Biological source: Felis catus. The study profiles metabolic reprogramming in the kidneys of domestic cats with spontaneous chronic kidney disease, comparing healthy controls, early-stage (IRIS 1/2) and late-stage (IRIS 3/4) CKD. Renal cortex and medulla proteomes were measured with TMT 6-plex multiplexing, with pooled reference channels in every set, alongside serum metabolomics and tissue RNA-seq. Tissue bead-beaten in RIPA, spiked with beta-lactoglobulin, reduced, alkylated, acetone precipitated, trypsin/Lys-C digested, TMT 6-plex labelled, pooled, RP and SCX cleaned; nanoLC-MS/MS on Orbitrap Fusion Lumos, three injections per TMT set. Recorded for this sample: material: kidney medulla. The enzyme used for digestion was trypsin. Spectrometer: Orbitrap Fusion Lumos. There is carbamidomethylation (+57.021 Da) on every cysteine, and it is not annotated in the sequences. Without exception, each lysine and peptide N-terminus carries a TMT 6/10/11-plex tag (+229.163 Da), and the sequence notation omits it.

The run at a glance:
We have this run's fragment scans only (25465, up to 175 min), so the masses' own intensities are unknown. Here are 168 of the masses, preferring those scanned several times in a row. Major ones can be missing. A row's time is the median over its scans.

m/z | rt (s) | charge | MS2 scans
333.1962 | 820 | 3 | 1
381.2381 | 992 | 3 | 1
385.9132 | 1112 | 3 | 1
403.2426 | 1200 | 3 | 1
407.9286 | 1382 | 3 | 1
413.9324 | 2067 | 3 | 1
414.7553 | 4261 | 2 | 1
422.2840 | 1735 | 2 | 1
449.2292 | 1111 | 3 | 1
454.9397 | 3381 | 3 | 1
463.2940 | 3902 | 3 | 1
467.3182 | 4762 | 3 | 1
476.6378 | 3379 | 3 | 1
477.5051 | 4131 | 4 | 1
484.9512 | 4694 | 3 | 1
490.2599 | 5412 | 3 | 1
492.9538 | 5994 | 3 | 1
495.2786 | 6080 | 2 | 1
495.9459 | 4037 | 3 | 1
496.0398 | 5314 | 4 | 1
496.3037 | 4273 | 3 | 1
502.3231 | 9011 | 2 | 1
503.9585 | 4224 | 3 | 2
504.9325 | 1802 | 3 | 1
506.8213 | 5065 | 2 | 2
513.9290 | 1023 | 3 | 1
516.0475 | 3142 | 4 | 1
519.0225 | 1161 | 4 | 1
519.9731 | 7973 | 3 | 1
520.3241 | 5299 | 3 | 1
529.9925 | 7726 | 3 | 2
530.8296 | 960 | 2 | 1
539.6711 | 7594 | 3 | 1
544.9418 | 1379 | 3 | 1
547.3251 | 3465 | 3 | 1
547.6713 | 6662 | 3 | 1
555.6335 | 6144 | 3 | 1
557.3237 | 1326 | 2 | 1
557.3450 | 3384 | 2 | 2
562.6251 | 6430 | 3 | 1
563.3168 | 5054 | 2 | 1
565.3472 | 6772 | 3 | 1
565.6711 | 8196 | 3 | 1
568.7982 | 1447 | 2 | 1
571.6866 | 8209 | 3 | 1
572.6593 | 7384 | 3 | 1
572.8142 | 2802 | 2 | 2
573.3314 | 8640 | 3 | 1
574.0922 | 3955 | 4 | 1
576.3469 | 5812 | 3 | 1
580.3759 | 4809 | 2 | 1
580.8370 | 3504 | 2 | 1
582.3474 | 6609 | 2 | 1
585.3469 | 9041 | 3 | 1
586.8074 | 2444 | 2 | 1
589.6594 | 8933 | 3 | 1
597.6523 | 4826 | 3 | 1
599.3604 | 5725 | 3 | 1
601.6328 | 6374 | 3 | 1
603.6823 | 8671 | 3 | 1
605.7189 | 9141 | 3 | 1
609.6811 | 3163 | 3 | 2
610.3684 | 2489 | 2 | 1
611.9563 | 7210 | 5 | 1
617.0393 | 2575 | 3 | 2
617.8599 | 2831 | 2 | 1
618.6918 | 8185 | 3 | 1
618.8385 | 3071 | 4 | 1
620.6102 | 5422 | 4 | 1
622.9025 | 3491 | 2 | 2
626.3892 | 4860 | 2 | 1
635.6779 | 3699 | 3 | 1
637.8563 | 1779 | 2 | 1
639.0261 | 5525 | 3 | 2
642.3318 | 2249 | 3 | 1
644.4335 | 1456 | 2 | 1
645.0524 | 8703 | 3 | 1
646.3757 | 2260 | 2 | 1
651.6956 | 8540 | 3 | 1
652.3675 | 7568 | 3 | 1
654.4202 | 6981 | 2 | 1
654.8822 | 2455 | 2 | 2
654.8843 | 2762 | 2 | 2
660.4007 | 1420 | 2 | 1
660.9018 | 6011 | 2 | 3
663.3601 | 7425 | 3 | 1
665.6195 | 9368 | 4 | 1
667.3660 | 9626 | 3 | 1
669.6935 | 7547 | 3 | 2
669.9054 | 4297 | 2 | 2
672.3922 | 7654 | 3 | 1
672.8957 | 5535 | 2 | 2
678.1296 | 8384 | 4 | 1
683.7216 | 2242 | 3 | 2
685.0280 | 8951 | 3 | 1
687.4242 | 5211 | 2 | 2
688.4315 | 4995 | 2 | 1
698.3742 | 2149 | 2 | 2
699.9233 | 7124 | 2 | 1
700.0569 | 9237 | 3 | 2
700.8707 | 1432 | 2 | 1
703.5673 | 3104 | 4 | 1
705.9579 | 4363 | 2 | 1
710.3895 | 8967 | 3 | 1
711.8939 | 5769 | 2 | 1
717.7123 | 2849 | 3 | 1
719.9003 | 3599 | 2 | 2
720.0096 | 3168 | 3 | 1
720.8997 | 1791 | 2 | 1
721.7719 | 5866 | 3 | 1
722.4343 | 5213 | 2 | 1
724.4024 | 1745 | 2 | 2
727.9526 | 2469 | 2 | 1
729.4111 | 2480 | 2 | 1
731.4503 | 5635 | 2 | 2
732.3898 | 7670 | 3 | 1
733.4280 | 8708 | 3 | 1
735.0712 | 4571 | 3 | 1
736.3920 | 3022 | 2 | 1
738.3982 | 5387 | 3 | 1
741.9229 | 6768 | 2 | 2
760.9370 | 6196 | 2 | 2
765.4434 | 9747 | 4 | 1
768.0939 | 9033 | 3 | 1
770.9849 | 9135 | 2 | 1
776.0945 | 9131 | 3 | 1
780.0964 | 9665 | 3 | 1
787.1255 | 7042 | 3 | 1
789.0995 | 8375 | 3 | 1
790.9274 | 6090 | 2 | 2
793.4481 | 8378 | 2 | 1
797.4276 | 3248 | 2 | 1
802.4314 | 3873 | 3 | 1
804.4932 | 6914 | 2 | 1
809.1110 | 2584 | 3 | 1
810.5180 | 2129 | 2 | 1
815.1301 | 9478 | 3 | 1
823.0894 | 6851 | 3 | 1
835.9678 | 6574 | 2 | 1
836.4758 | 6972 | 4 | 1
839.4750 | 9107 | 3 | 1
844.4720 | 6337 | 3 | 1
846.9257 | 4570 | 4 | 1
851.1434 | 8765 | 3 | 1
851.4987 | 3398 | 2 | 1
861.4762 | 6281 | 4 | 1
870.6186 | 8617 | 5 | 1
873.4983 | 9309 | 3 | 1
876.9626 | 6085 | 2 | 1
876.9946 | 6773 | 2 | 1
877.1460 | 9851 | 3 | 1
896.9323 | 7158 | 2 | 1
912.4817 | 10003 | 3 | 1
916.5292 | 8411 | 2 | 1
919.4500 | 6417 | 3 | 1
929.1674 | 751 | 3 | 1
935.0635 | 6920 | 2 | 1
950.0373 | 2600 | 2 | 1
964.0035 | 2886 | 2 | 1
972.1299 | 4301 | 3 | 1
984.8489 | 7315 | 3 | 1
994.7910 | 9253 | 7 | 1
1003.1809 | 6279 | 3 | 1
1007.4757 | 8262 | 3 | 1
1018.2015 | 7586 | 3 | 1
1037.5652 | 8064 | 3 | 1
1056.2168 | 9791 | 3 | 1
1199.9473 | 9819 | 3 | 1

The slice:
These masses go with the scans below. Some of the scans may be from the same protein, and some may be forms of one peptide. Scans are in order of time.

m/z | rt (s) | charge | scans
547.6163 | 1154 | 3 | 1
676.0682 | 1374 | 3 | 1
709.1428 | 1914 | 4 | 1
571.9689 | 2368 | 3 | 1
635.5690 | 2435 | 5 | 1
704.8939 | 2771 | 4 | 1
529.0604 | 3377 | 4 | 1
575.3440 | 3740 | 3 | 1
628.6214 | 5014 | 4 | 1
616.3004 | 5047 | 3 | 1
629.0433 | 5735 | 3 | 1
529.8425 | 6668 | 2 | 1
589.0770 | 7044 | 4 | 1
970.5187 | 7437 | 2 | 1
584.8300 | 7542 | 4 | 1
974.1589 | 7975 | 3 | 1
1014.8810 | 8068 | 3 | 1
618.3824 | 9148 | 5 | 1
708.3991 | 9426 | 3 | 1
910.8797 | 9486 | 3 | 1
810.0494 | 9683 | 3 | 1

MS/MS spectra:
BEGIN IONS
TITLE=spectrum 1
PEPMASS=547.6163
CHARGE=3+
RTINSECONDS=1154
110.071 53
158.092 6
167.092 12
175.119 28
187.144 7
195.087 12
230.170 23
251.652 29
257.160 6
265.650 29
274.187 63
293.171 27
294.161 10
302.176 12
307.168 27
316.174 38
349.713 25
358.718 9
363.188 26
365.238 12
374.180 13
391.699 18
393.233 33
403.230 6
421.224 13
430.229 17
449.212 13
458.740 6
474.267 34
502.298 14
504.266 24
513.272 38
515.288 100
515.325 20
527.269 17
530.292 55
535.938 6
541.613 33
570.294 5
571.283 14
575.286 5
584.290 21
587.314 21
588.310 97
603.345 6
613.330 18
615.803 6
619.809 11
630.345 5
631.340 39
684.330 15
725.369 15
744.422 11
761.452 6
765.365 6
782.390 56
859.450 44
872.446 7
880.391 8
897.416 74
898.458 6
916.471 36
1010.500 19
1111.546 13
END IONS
Possible identities:
* YHTIN[Deamidated]GHNAEVR	99%
Protein: Heterogeneous nuclear ribonucleoproteins A2/B1 (HNRNPA2B1, A0ABI7XMU6)
Ion assignments:
ion	m/z
y5+	588.310
y8+	897.416
y2+	274.187
y7+	782.390
b2+	530.292
immonium H	110.071
b5+	859.450
b3+	631.340
b3++	316.174
b6+	916.471
y4+	474.267
b1+	393.233
parent-H2O+++	541.613
b2++	265.650
y1+	175.119
b3-H2O++	307.168
y6++	363.188
tag ion	230.170
b8++	584.290
y9+	1010.500
y7++	391.699
b3-H2O+	613.330
b5++	430.229
b7++	527.269
y6+	725.369
b10++	684.330
y5-NH3+	571.283
a2+	502.298
y8++	449.212
b5-H2O++	421.224
y10+	1111.546
GH internal	195.087
a1+	365.238
GH-CO internal	167.092
b9++	619.809
b4+	744.422
y8-NH3+	880.391
y2-NH3+	257.160
a3+	603.345
b6++	458.740
y3+	403.230
y11-H2O++	615.803
y1-NH3+	158.092
b6-H2O+	898.458
y7-NH3+	765.365
b8-H2O++	575.286
y5-H2O+	570.294

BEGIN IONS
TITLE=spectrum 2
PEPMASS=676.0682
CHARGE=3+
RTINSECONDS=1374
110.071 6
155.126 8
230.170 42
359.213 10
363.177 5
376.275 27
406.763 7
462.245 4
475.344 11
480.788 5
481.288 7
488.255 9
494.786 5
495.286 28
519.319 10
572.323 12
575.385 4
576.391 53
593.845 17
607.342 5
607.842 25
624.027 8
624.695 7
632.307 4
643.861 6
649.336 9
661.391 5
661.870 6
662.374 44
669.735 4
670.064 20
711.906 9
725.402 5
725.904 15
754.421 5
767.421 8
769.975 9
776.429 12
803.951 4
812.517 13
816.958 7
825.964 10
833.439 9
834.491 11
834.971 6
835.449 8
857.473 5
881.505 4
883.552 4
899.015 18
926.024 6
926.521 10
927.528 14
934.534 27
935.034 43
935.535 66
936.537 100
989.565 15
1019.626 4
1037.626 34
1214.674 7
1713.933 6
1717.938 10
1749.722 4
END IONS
Possible identities:
* EESGKPGAHVTVK	99%
Protein: Heterogeneous nuclear ribonucleoproteins A2/B1 (HNRNPA2B1, A0ABI7XMU6)
Ion assignments:
ion	m/z
y3+	576.391
tag ion	230.170
y8+	1037.626
b5++	495.286
y1+	376.275
b8++	607.842
parent-H2O+++	670.064
b10++	725.904
b5+	989.565
y5+	812.517
b11++	776.429
b7++	572.323
y2+	475.344
y12++	834.491
b12++	825.964
b1+	359.213
y8++	519.319
y11++	769.975
b2+	488.255
b11-H2O++	767.421
y5++	406.763
b8+	1214.674
b12-H2O++	816.958
immonium H	110.071
PGAH internal	363.177
y8-H2O+	1019.626
b4+	632.307
y6+	883.552
PGAHV internal	462.245

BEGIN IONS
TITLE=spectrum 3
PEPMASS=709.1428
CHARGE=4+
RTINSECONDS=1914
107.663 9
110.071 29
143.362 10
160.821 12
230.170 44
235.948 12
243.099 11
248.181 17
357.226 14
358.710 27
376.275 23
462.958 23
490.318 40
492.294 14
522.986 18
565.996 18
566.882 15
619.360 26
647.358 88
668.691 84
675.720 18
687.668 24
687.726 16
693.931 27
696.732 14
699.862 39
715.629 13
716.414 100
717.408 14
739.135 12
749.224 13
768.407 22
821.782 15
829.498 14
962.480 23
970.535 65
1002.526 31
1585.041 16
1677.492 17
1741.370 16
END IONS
Possible identities:
* KDTKPEPM[Oxidation]EEDLPENK selected as M+1	85%
* other	15%
Protein: Stress-induced-phosphoprotein 1 (STIP1, A0ABI8AM07)
Ion assignments:
ion	m/z
y4+	716.414
b11+++	668.691
tag ion	230.170
y2+	490.318
b11++	1002.526
y4++	358.710
b6++	693.931
y3+	619.360
y1+	376.275
b6+++	462.958
y5+	829.498

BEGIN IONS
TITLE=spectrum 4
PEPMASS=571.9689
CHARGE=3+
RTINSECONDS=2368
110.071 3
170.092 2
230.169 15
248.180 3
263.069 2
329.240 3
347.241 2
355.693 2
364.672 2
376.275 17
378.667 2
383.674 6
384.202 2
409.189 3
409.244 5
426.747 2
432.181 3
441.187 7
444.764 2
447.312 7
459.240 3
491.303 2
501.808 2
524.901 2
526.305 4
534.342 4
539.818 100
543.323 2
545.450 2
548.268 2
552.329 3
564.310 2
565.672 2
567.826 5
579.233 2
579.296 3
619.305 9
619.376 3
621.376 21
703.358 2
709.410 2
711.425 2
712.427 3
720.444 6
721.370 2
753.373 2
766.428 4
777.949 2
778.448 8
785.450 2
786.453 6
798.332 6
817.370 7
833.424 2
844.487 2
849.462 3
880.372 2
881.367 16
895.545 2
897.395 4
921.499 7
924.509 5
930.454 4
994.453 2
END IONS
Possible identities:
* GM[Oxidation]GGAM[Oxidation]DLVSSAK	99%
Protein: Succinyl-CoA:3-ketoacid-coenzyme A transferase (OXCT1, A0ABI7Z214)
Ion assignments:
ion	m/z
y4+	621.376
y1+	376.275
b7+	881.367
tag ion	230.169
b5+	619.305
y2+	447.312
b7-CH4SO+	817.370
y5+	720.444
y3+	534.342
b8-CH4SO+	930.454
b8+	994.453
b4+	548.268

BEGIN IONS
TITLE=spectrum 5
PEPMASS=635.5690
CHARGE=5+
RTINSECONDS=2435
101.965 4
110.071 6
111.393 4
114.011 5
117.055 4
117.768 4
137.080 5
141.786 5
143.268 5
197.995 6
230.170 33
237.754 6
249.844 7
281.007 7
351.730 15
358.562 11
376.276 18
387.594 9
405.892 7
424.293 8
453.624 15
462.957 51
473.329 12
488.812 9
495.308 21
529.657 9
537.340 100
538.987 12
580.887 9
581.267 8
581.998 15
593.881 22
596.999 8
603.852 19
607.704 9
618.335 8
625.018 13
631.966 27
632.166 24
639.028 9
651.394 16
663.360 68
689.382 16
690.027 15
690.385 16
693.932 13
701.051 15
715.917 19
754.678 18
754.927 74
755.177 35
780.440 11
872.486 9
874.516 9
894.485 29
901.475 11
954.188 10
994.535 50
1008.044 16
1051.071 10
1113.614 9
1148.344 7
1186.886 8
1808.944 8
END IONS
Possible identities:
* KDTKPEPMEEDLPENKK	99%
Protein: Stress-induced-phosphoprotein 1 (STIP1, A0ABI8AM07)
Ion assignments:
ion	m/z
y5++	537.340
b11+++	663.360
b6+++	462.957
b11++	994.535
tag ion	230.170
y11++	894.485
parent-H2O^5	631.966
parent-NH3^5	632.166
y6++	593.881
b7+++	495.308
y8++	715.917
y1+	376.276
y7++	651.394
b9+++	581.998
b12+++	701.051
b2++	351.730
b10+++	625.018
b6++	693.932
b8+++	538.987
y5+++	358.562
y9++	780.440
b12++	1051.071
y4++	488.812
b4+++	387.594
b4++	580.887
y3++	424.293

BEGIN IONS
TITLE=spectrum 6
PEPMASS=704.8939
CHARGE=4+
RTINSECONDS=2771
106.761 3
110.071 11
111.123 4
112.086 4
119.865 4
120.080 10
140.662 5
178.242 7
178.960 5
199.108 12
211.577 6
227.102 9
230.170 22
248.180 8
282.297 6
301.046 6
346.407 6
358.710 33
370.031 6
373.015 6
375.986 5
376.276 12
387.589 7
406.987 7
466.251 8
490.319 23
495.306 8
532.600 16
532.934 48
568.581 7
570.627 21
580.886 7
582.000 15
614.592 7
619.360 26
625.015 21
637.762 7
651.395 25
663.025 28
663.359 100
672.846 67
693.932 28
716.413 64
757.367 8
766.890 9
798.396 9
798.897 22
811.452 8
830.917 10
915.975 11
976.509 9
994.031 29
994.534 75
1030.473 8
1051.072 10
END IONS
Against scan 5, this peptide measures about 357.26 Da lighter. Shared peaks include scan 5's b6++, b7+++, b9+++, b10+++, b11++, b11+++, b12++ and y1+. Shifted by that mass, divided by the ion's charge: that scan's y5++ to 358.710 (y4++ here).
Possible identities:
* KDTKPEPMEEDLPENK	99%
Protein: Stress-induced-phosphoprotein 1 (STIP1, A0ABI8AM07)
Ion assignments:
ion	m/z
b11+++	663.359
b11++	994.534
y4+	716.413
y4++	358.710
b6++	693.932
y3+	619.360
y2+	490.319
tag ion	230.170
b10+++	625.015
b9+++	582.000
PE-CO internal	199.108
y1+	376.276
b12++	1051.072
PE internal	227.102
b7+++	495.306
b4++	580.886
b4+++	387.589

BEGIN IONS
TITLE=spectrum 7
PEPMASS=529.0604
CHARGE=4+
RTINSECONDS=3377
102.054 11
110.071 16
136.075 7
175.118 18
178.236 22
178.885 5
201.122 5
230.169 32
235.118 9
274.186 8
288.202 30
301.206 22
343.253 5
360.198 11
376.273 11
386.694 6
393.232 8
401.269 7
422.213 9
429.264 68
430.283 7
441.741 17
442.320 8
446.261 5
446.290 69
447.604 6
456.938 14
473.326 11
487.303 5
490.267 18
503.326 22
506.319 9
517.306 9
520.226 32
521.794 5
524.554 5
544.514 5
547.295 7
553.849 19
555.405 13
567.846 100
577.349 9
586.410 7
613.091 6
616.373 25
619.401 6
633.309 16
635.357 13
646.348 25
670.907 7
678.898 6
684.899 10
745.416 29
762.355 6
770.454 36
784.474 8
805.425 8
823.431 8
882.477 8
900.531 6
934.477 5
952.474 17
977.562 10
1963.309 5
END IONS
Possible identities:
* ISFAKEPHVEQITR	99%
Protein: THAP domain containing 4 (THAP4, A0ABI7X226)
Ion assignments:
ion	m/z
b6++	567.846
tag ion	230.169
y6+	745.416
y5+	646.348
b7++	616.373
b5++	503.326
y1+	175.118
y8++	490.267
y7++	441.741
immonium H	110.071
b8+++	456.938
immonium E	102.054
b8++	684.899
y4+	517.306
b3+	577.349
y7+	882.477
b2+	430.283
parent-H2O++++	524.554
b1+	343.253

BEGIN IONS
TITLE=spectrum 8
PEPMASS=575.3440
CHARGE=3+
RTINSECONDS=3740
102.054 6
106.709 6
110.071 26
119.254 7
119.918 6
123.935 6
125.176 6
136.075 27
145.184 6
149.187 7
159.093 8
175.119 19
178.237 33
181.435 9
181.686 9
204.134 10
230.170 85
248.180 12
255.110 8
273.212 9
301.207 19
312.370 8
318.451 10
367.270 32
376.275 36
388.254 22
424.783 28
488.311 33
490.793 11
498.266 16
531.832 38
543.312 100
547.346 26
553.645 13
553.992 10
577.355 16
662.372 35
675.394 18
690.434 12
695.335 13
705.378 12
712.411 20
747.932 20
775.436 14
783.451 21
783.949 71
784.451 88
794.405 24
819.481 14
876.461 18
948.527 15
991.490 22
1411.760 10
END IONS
Possible identities:
* AVFDVDN[Deamidated]KK	99%
Protein: Succinyl-CoA:3-ketoacid-coenzyme A transferase (OXCT1, A0ABI7Z214)
Ion assignments:
ion	m/z
tag ion	230.170
y5++	531.832
y1+	376.275
b4+	662.372
y2++	367.270
y3++	424.783
b3+	547.346
b7+	991.490
y8++	712.411
b1+	301.207
b6+	876.461
a1+	273.212

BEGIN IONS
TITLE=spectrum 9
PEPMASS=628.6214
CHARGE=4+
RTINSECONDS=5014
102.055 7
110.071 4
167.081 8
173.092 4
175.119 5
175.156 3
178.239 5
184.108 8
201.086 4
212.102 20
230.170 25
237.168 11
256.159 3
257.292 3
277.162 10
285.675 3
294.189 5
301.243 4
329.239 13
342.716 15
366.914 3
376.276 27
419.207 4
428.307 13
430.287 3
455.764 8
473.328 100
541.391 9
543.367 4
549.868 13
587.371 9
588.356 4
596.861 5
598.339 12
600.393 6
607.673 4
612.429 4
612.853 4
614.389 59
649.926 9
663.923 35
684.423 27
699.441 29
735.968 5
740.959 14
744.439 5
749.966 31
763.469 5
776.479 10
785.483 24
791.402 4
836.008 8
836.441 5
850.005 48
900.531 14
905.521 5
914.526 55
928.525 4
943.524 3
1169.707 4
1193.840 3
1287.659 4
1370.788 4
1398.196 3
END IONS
Possible identities:
* VVIAEKEVATAEEPNPK	99%
Protein: Nucleosome assembly protein 1 like 4 (NAP1L4, A0ABI7W9H2)
Ion assignments:
ion	m/z
y2+	473.328
b7++	614.389
b13++	914.526
b12++	850.005
b8++	663.923
b10++	749.966
b9++	699.441
y4+	684.423
y1+	376.276
tag ion	230.170
b11++	785.483
PN internal	212.102
y4++	342.716
b10-H2O++	740.959
b6++	549.868
b2+	428.307
b1+	329.239
y2++	237.168
b11-H2O++	776.479
b3+	541.391
y3+	587.371
PN-CO internal	184.108
immonium E	102.055
b13-H2O++	905.521
y3++	294.189
AT internal	173.092
AE internal	201.086
b4+	612.429
a1+	301.243
y3-NH3++	285.675

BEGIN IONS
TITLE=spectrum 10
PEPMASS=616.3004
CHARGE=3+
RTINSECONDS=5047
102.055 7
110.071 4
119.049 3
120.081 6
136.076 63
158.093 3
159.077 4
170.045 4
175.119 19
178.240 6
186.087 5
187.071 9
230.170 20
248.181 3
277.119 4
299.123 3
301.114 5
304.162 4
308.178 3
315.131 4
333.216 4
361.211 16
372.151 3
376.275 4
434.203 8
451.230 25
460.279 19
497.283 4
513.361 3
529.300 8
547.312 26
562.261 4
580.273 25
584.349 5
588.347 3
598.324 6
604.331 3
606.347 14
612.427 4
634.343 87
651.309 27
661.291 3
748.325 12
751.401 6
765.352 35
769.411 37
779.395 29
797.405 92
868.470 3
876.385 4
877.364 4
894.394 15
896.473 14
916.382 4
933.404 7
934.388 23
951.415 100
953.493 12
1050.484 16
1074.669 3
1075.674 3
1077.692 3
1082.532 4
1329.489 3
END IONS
Possible identities:
* MVSSYVGENAEFER	99%
Protein: Succinyl-CoA:3-ketoacid-coenzyme A transferase (OXCT1, A0ABI7Z214)
Ion assignments:
ion	m/z
y8+	951.415
b5+	797.405
b4+	634.343
immonium Y	136.076
a5+	769.411
y6+	765.352
b5-H2O+	779.395
y5+	651.309
b3+	547.312
y4+	580.273
y3+	451.230
y8-NH3+	934.388
tag ion	230.170
b2+	460.279
y1+	175.119
b1+	361.211
y9+	1050.484
y7+	894.394
a4+	606.347
b6+	896.473
y6-NH3+	748.325
b7+	953.493
GE internal	187.071
b3-H2O+	529.300
y3-NH3+	434.203
y8-H2O+	933.404
immonium E	102.055
immonium F	120.081
GEN internal	301.114
NA internal	186.087
y2+	304.162
a1+	333.216
EF internal	277.119
GE-CO internal	159.077
y4-H2O+	562.261
b8+	1082.532
ENA internal	315.131
y7-H2O+	876.385
y7-NH3+	877.364
y1-NH3+	158.093
GENA internal	372.151

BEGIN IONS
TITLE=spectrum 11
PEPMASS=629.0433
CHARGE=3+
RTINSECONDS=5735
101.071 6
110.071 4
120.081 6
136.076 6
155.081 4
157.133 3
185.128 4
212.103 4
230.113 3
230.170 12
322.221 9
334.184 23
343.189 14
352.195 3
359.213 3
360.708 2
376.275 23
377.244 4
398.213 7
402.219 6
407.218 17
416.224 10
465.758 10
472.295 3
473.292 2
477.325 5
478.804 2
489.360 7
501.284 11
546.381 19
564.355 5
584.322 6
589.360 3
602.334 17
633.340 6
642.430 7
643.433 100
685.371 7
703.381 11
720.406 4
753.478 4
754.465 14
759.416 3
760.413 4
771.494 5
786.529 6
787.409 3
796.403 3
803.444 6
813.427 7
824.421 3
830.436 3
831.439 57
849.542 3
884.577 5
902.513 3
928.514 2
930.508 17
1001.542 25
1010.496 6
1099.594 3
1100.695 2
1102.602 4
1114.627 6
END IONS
Possible identities:
* GDVTTQVALQPGLK	99%
Protein: Superoxide dismutase (SOD2, A0ABI7Z3P6)
Ion assignments:
ion	m/z
y4+	643.433
b6+	831.439
b8+	1001.542
y1+	376.275
y3+	546.381
b7+	930.508
b4+	602.334
y5-NH3+	754.465
tag ion	230.170
b5+	703.381
b3+	501.284
y4++	322.221
y2+	489.360
b5-H2O+	685.371
b6-H2O+	813.427
b2+	402.219
b9+	1114.627
b4-H2O+	584.322
immonium Q	101.071
a6+	803.444
y5+	771.494
y6+	884.577
AL internal	185.128
TQ-H2O internal	212.103
PG internal	155.081
AL-CO internal	157.133
a7+	902.513
TQ internal	230.113
a3+	473.292

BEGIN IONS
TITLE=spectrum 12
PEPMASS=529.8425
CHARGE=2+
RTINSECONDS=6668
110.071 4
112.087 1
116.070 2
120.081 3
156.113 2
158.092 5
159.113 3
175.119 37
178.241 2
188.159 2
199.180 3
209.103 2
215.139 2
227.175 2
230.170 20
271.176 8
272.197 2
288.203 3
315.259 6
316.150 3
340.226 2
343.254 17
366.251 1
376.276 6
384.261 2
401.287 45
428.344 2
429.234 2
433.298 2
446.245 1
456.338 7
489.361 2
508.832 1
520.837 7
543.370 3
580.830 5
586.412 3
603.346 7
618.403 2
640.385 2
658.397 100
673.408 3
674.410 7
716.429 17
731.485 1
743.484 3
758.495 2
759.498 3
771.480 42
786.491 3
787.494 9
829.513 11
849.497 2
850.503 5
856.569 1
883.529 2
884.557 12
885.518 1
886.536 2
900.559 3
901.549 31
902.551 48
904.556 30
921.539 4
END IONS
Possible identities:
* LISDIIR	80%
* other	20%
Protein: Glycerol-3-phosphate dehydrogenase [NAD(+)] (GPD1L, A0ABI7WYZ4), if the peptide is right
Ion assignments:
ion	m/z
b4+	658.397
y3+	401.287
b5+	771.480
y1+	175.119
tag ion	230.170
b1+	343.254
y6+	716.429
b6+	884.557
y2-NH3+	271.176
b2+	456.338
y5+	603.346
parent-H2O++	520.837
a1+	315.259
y1-NH3+	158.092
II-CO internal	199.180
b3+	543.370
ISD internal	316.150
y2+	288.203
a5+	743.484
ISDI internal	429.234
II internal	227.175
y3-NH3+	384.261
b4-H2O+	640.385
a2+	428.344
a6+	856.569
immonium R-NH3	112.087

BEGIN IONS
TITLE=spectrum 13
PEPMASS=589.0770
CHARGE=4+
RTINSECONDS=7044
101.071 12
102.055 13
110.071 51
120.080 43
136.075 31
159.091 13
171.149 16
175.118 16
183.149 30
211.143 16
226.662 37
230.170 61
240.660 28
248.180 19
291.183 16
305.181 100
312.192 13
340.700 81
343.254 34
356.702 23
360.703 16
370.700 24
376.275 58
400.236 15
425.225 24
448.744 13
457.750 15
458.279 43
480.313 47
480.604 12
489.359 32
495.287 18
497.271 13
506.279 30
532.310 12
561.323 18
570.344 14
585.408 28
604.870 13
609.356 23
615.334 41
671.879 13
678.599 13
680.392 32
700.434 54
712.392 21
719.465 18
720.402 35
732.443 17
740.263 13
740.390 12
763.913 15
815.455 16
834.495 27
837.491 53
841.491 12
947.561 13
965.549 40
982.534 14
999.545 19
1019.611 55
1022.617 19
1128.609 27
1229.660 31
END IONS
Possible identities:
* LHEAFSPITYQHDLALLR	99%
Protein: Coagulation factor XII (F12, A0ABI7YBM7)
Ion assignments:
ion	m/z
b3++	305.181
b4++	340.700
tag ion	230.170
y6+	700.434
y7+	837.491
immonium H	110.071
b2+	480.313
immonium F	120.080
y10++	615.334
y8+	965.549
y12++	720.402
b1+	343.254
b4+	680.392
y10+	1229.660
immonium Y	136.075
PI-CO internal	183.149
b7++	506.279
y5+	585.408
b2++	240.660
y9+	1128.609
b3+	609.356
PI internal	211.143
y1+	175.118
b6++	457.750
y13++	763.913
b6-H2O++	448.744
immonium E	102.055
y11++	671.879
PIT internal	312.192
b7-H2O++	497.271
immonium Q	101.071
y12+++	480.604

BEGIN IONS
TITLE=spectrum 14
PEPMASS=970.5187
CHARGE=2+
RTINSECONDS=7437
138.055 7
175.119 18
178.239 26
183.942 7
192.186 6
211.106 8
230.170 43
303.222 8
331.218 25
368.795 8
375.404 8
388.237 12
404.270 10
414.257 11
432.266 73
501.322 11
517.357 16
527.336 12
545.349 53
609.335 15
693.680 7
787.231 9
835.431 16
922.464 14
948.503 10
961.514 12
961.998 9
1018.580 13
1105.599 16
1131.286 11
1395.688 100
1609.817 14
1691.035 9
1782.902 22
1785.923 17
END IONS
Possible identities:
* TTLPTFQSPEFSVTR	99%
Protein: Sorting nexin 5 (SNX5, A0ABI7VXB1)
Ion assignments:
ion	m/z
y12+	1395.688
b2+	432.266
b3+	545.349
tag ion	230.170
b1+	331.218
y1+	175.119
y7+	835.431
a3+	517.357
b8+	1105.599
y5+	609.335
y8+	922.464
y14+	1609.817
b7+	1018.580
b3-H2O+	527.336
parent-H2O++	961.514
b2-H2O+	414.257
a2+	404.270
parent-NH3++	961.998
a1+	303.222

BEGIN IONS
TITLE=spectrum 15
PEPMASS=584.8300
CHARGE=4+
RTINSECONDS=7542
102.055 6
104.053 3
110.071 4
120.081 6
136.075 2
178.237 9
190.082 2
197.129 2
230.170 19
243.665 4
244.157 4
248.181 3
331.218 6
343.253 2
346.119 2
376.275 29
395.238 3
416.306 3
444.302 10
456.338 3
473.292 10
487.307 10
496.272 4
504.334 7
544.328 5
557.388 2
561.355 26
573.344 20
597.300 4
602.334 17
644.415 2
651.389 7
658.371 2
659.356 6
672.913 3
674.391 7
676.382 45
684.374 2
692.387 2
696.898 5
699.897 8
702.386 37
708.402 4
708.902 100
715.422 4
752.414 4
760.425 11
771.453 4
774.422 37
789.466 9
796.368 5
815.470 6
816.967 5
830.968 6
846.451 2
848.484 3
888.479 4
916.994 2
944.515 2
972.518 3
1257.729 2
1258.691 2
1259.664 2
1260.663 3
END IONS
Possible identities:
* TIEELEKDMLN[Deamidated]GQK	99%
Protein: Glycerol-3-phosphate dehydrogenase [NAD(+)] (GPD1L, A0ABI7WYZ4)
Ion assignments:
ion	m/z
b8++	708.902
y4+	676.382
b9++	774.422
b4+	702.386
y1+	376.275
y3+	561.355
b3+	573.344
tag ion	230.170
EKD internal	602.334
y2-NH3+	487.307
b2+	444.302
KD internal	473.292
y5+	789.466
b8-H2O++	699.897
a4+	674.391
y2+	504.334
b7++	651.389
immonium E	102.055
b5+	815.470
b1+	331.218
y4-NH3+	659.356
b10++	830.968
y8++	696.898
y3-NH3+	544.328
y2-NH3++	244.157
b11++	888.479
y9-H2O++	752.414
LEKD internal	715.422
immonium M	104.053
a2+	416.306
y5++	395.238
b12++	916.994
y4-H2O+	658.371
b6+	944.515
b4-H2O+	684.374

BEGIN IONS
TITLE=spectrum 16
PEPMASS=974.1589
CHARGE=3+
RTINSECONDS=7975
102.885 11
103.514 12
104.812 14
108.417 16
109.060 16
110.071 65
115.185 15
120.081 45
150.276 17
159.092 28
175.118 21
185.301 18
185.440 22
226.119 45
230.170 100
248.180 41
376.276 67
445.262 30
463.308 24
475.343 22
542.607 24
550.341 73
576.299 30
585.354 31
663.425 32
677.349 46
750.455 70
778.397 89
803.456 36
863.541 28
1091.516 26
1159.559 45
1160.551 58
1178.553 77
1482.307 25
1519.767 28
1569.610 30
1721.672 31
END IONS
Possible identities:
* SQMTTPSESPQSFEFGSLSISSK	99%
Protein: Protein 4.1 (EPB41, A0ABI7ZZS3)
Ion assignments:
ion	m/z
tag ion	230.170
b5+	778.397
b9+	1178.553
y3+	550.341
y5+	750.455
y1+	376.276
b9-H2O+	1160.551
b4+	677.349
PQ internal	226.119
immonium F	120.081
y4+	663.425
b2+	445.262
b3+	576.299
y6+	863.541
b8+	1091.516
y2+	463.308

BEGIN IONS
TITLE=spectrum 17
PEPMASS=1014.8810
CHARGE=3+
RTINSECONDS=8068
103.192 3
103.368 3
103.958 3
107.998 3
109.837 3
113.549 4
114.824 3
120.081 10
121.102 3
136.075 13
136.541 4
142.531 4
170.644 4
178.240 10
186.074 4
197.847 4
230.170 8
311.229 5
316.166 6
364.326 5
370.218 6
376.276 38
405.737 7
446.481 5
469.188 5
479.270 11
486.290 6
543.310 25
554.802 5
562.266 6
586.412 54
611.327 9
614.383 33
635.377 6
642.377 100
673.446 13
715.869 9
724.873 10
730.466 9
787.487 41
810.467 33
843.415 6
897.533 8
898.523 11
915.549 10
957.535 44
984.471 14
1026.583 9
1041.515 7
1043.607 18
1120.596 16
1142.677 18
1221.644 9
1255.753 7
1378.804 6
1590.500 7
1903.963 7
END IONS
Possible identities:
* AGGAGVPAFYTSTGYGTLVQQGGSPIK	99%
Protein: Succinyl-CoA:3-ketoacid-coenzyme A transferase (OXCT1, A0ABI7Z214)
Ion assignments:
ion	m/z
b6+	642.377
y3+	586.412
b9+	957.535
y6+	787.487
y1+	376.276
a6+	614.383
b8+	810.467
b5+	543.310
y8+	1043.607
y9+	1142.677
b10+	1120.596
y4+	673.446
immonium Y	136.075
y7-NH3+	898.523
y7+	915.549
immonium F	120.081
y8-NH3+	1026.583
b11+	1221.644
y5+	730.466
y7-H2O+	897.533
tag ion	230.170
y10+	1255.753
PAF internal	316.166
b4+	486.290

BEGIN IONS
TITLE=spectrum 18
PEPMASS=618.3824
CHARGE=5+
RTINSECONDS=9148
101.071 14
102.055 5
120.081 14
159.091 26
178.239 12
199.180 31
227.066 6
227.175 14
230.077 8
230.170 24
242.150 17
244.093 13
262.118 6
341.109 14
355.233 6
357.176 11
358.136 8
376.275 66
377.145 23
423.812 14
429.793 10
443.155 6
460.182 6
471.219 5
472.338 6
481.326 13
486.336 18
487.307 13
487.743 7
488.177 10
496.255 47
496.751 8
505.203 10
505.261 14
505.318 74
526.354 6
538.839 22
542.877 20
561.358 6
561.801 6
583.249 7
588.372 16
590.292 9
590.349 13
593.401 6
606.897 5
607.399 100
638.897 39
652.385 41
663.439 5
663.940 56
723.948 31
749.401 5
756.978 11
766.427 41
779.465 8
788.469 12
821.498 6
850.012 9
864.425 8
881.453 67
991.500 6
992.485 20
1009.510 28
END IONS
Possible identities:
* KGLTLIELWEGLTVDDIKK	99%
Protein: Succinyl-CoA:3-ketoacid-coenzyme A transferase (OXCT1, A0ABI7Z214)
Ion assignments:
ion	m/z
b7++	607.399
y1+	376.275
b8++	663.940
y7++	638.897
y9++	723.948
LI-CO internal	199.180
immonium W	159.091
tag ion	230.170
y5++	538.839
b6++	542.877
b5++	486.336
y6++	588.372
y3++	423.812
LI internal	227.175
y4++	481.326
y10++	788.469
b9++	756.978
b4++	429.793
b11++	850.012
y10-H2O++	779.465
b10++	821.498
immonium E	102.055

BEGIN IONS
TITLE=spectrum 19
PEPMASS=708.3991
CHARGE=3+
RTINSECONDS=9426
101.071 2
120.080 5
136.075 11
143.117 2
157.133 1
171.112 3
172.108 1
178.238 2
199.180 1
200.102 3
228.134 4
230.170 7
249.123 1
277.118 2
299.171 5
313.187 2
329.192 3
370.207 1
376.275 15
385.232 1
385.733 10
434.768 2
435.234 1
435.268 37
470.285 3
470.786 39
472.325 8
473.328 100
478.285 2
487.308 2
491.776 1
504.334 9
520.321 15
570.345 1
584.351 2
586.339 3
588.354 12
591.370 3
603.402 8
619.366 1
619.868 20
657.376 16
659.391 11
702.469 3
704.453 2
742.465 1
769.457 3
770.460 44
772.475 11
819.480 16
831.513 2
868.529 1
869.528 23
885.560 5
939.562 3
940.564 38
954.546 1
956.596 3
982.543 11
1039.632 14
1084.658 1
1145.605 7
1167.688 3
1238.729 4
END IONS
Possible identities:
* TFIIDYYFEVVQK	99%
Protein: C2 domain-containing protein (CPNE3, A0ABI7XRD3)
Ion assignments:
ion	m/z
b5+	819.480
y1+	376.275
b6+	982.543
immonium Y	136.075
y2+	504.334
y3+	603.402
tag ion	230.170
b7+	1145.605
immonium F	120.080
b3+	591.370
y4+	702.469
y5+	831.513
y2-NH3+	487.308
b4+	704.453
immonium Q	101.071
b2+	478.285
a6+	954.546
Looks chimeric with: INEAIVAVQAIIADPK, charge 3, m/z 708.43; its peaks: y2+ 473.328, b3+ 586.339, y3+ 588.354, b4+ 657.376, y4+ 659.391, b5+ 770.460, y5+ 772.475, b6+ 869.528, y6+ 885.560, b7+ 940.564, y7+ 956.596, b8+ 1039.632, y8+ 1084.658, b9+ 1167.688, b10+ 1238.729

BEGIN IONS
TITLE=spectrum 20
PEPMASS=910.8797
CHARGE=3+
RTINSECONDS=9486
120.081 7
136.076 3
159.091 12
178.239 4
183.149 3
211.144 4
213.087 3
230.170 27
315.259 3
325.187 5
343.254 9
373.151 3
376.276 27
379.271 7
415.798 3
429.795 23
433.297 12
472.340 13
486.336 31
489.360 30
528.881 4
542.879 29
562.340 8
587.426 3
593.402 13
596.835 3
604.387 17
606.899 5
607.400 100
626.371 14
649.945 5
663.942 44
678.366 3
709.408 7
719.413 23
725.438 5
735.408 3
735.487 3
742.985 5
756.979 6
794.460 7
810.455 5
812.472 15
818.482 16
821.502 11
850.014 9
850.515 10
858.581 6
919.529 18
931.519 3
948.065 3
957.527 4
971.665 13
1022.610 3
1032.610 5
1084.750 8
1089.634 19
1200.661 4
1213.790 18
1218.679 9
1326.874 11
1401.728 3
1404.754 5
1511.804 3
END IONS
Against scan 18, this peptide measures about 357.26 Da lighter. The peaks in common include that scan's b5++, b6++, b7++, b8++, b9++, b10++, b11++ and y1+.
Possible identities:
* KGLTLIELWEGLTVDDIK	99%
Protein: Succinyl-CoA:3-ketoacid-coenzyme A transferase (OXCT1, A0ABI7Z214)
Ion assignments:
ion	m/z
b7++	607.400
b8++	663.942
b5++	486.336
y2+	489.360
b6++	542.879
tag ion	230.170
y1+	376.276
b4++	429.795
y4+	719.413
y8+	1089.634
y6+	919.529
b7+	1213.790
y3+	604.387
y5+	818.482
b5+	971.665
immonium W	159.091
b10++	821.502
b8+	1326.874
b11++ isotope	850.515
y9+	1218.679
b11++	850.014
b6+	1084.750
b3++	379.271
b4+	858.581
b9++	756.979
y7+	1032.610
y10+	1404.754
y9-H2O+	1200.661
WEG internal	373.151
b13-H2O++	948.065
b1+	587.426

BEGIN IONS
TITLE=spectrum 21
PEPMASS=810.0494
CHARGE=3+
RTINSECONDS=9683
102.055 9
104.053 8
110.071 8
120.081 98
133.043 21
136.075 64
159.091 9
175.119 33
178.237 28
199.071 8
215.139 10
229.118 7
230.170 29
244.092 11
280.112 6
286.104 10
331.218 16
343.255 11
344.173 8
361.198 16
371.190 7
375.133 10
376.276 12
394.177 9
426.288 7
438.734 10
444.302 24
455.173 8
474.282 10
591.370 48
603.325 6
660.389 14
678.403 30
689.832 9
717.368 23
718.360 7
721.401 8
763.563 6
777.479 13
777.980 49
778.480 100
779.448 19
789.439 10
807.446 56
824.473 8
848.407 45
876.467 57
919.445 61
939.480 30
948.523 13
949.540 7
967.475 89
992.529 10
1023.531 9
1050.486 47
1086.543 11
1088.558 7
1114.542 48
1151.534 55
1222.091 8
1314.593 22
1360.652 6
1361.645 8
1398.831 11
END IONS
Possible identities:
* TIFSECFYTMAMNELWR	99%
Protein: N-acylglucosamine 2-epimerase (RENBP, A0ABI7VT83)
Ion assignments:
ion	m/z
immonium F	120.081
b6+	967.475
immonium Y	136.075
y7+	919.445
b5+	807.446
y9+	1151.534
b7+	1114.542
b3+	591.370
y8+	1050.486
y6+	848.407
y1+	175.119
b4+	678.403
a6+	939.480
tag ion	230.170
b2+	444.302
y5+	717.368
y10+	1314.593
immonium C(cam)	133.043
a5+	779.448
b1+	331.218
y2+	361.198
b4-H2O+	660.389
a7+	1086.543
NE internal	244.092
y3+	474.282
MNE internal	375.133
b5-H2O+	789.439
immonium W	159.091
immonium E	102.055
y2-NH3+	344.173
b9-H2O+ isotope	1361.645
immonium M	104.053
b2-H2O+	426.288
y4+	603.325
b9-H2O+	1360.652

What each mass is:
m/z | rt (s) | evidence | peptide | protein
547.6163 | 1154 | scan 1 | YHTIN[Deamidated]GHNAEVR | HNRNPA2B1
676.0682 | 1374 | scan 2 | EESGKPGAHVTVK | HNRNPA2B1
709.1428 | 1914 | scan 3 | KDTKPEPM[Oxidation]EEDLPENK selected as M+1 | STIP1
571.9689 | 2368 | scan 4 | GM[Oxidation]GGAM[Oxidation]DLVSSAK | OXCT1
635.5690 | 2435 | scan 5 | KDTKPEPMEEDLPENKK | STIP1
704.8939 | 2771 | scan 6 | KDTKPEPMEEDLPENK | STIP1
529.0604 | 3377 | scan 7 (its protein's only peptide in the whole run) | ISFAKEPHVEQITR | THAP4 (rests on one peptide)
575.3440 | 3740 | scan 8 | AVFDVDN[Deamidated]KK | OXCT1
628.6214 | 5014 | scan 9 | VVIAEKEVATAEEPNPK | NAP1L4
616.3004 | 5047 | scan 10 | MVSSYVGENAEFER | OXCT1
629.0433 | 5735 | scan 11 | GDVTTQVALQPGLK | SOD2
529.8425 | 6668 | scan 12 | LISDIIR (uncertain) | GPD1L, if the peptide is right
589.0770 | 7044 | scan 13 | LHEAFSPITYQHDLALLR | F12
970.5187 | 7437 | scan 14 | TTLPTFQSPEFSVTR | SNX5
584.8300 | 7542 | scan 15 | TIEELEKDMLN[Deamidated]GQK | GPD1L
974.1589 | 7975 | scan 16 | SQMTTPSESPQSFEFGSLSISSK | EPB41
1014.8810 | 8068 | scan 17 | AGGAGVPAFYTSTGYGTLVQQGGSPIK | OXCT1
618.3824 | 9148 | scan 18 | KGLTLIELWEGLTVDDIKK | OXCT1
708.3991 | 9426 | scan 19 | TFIIDYYFEVVQK | CPNE3
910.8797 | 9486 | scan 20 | KGLTLIELWEGLTVDDIK | OXCT1
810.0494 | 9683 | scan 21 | TIFSECFYTMAMNELWR | RENBP

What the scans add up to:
- Scans 1 and 2: 2 peptides of Heterogeneous nuclear ribonucleoproteins A2/B1 (HNRNPA2B1, A0ABI7XMU6). These scans cover residues 146-158 and 220-231 of its 399 residues.
- Scans 3, 5 and 6: 2 peptides of Stress-induced-phosphoprotein 1 (STIP1, A0ABI8AM07). These scans cover residues 207-223 of its 630 residues.
- Scans 4, 8, 10, 17, 18 and 20: 6 peptides of Succinyl-CoA:3-ketoacid-coenzyme A transferase (OXCT1, A0ABI7Z214). These scans cover residues 111-124, 147-173, 422-434 and 474-500 of its 520 residues.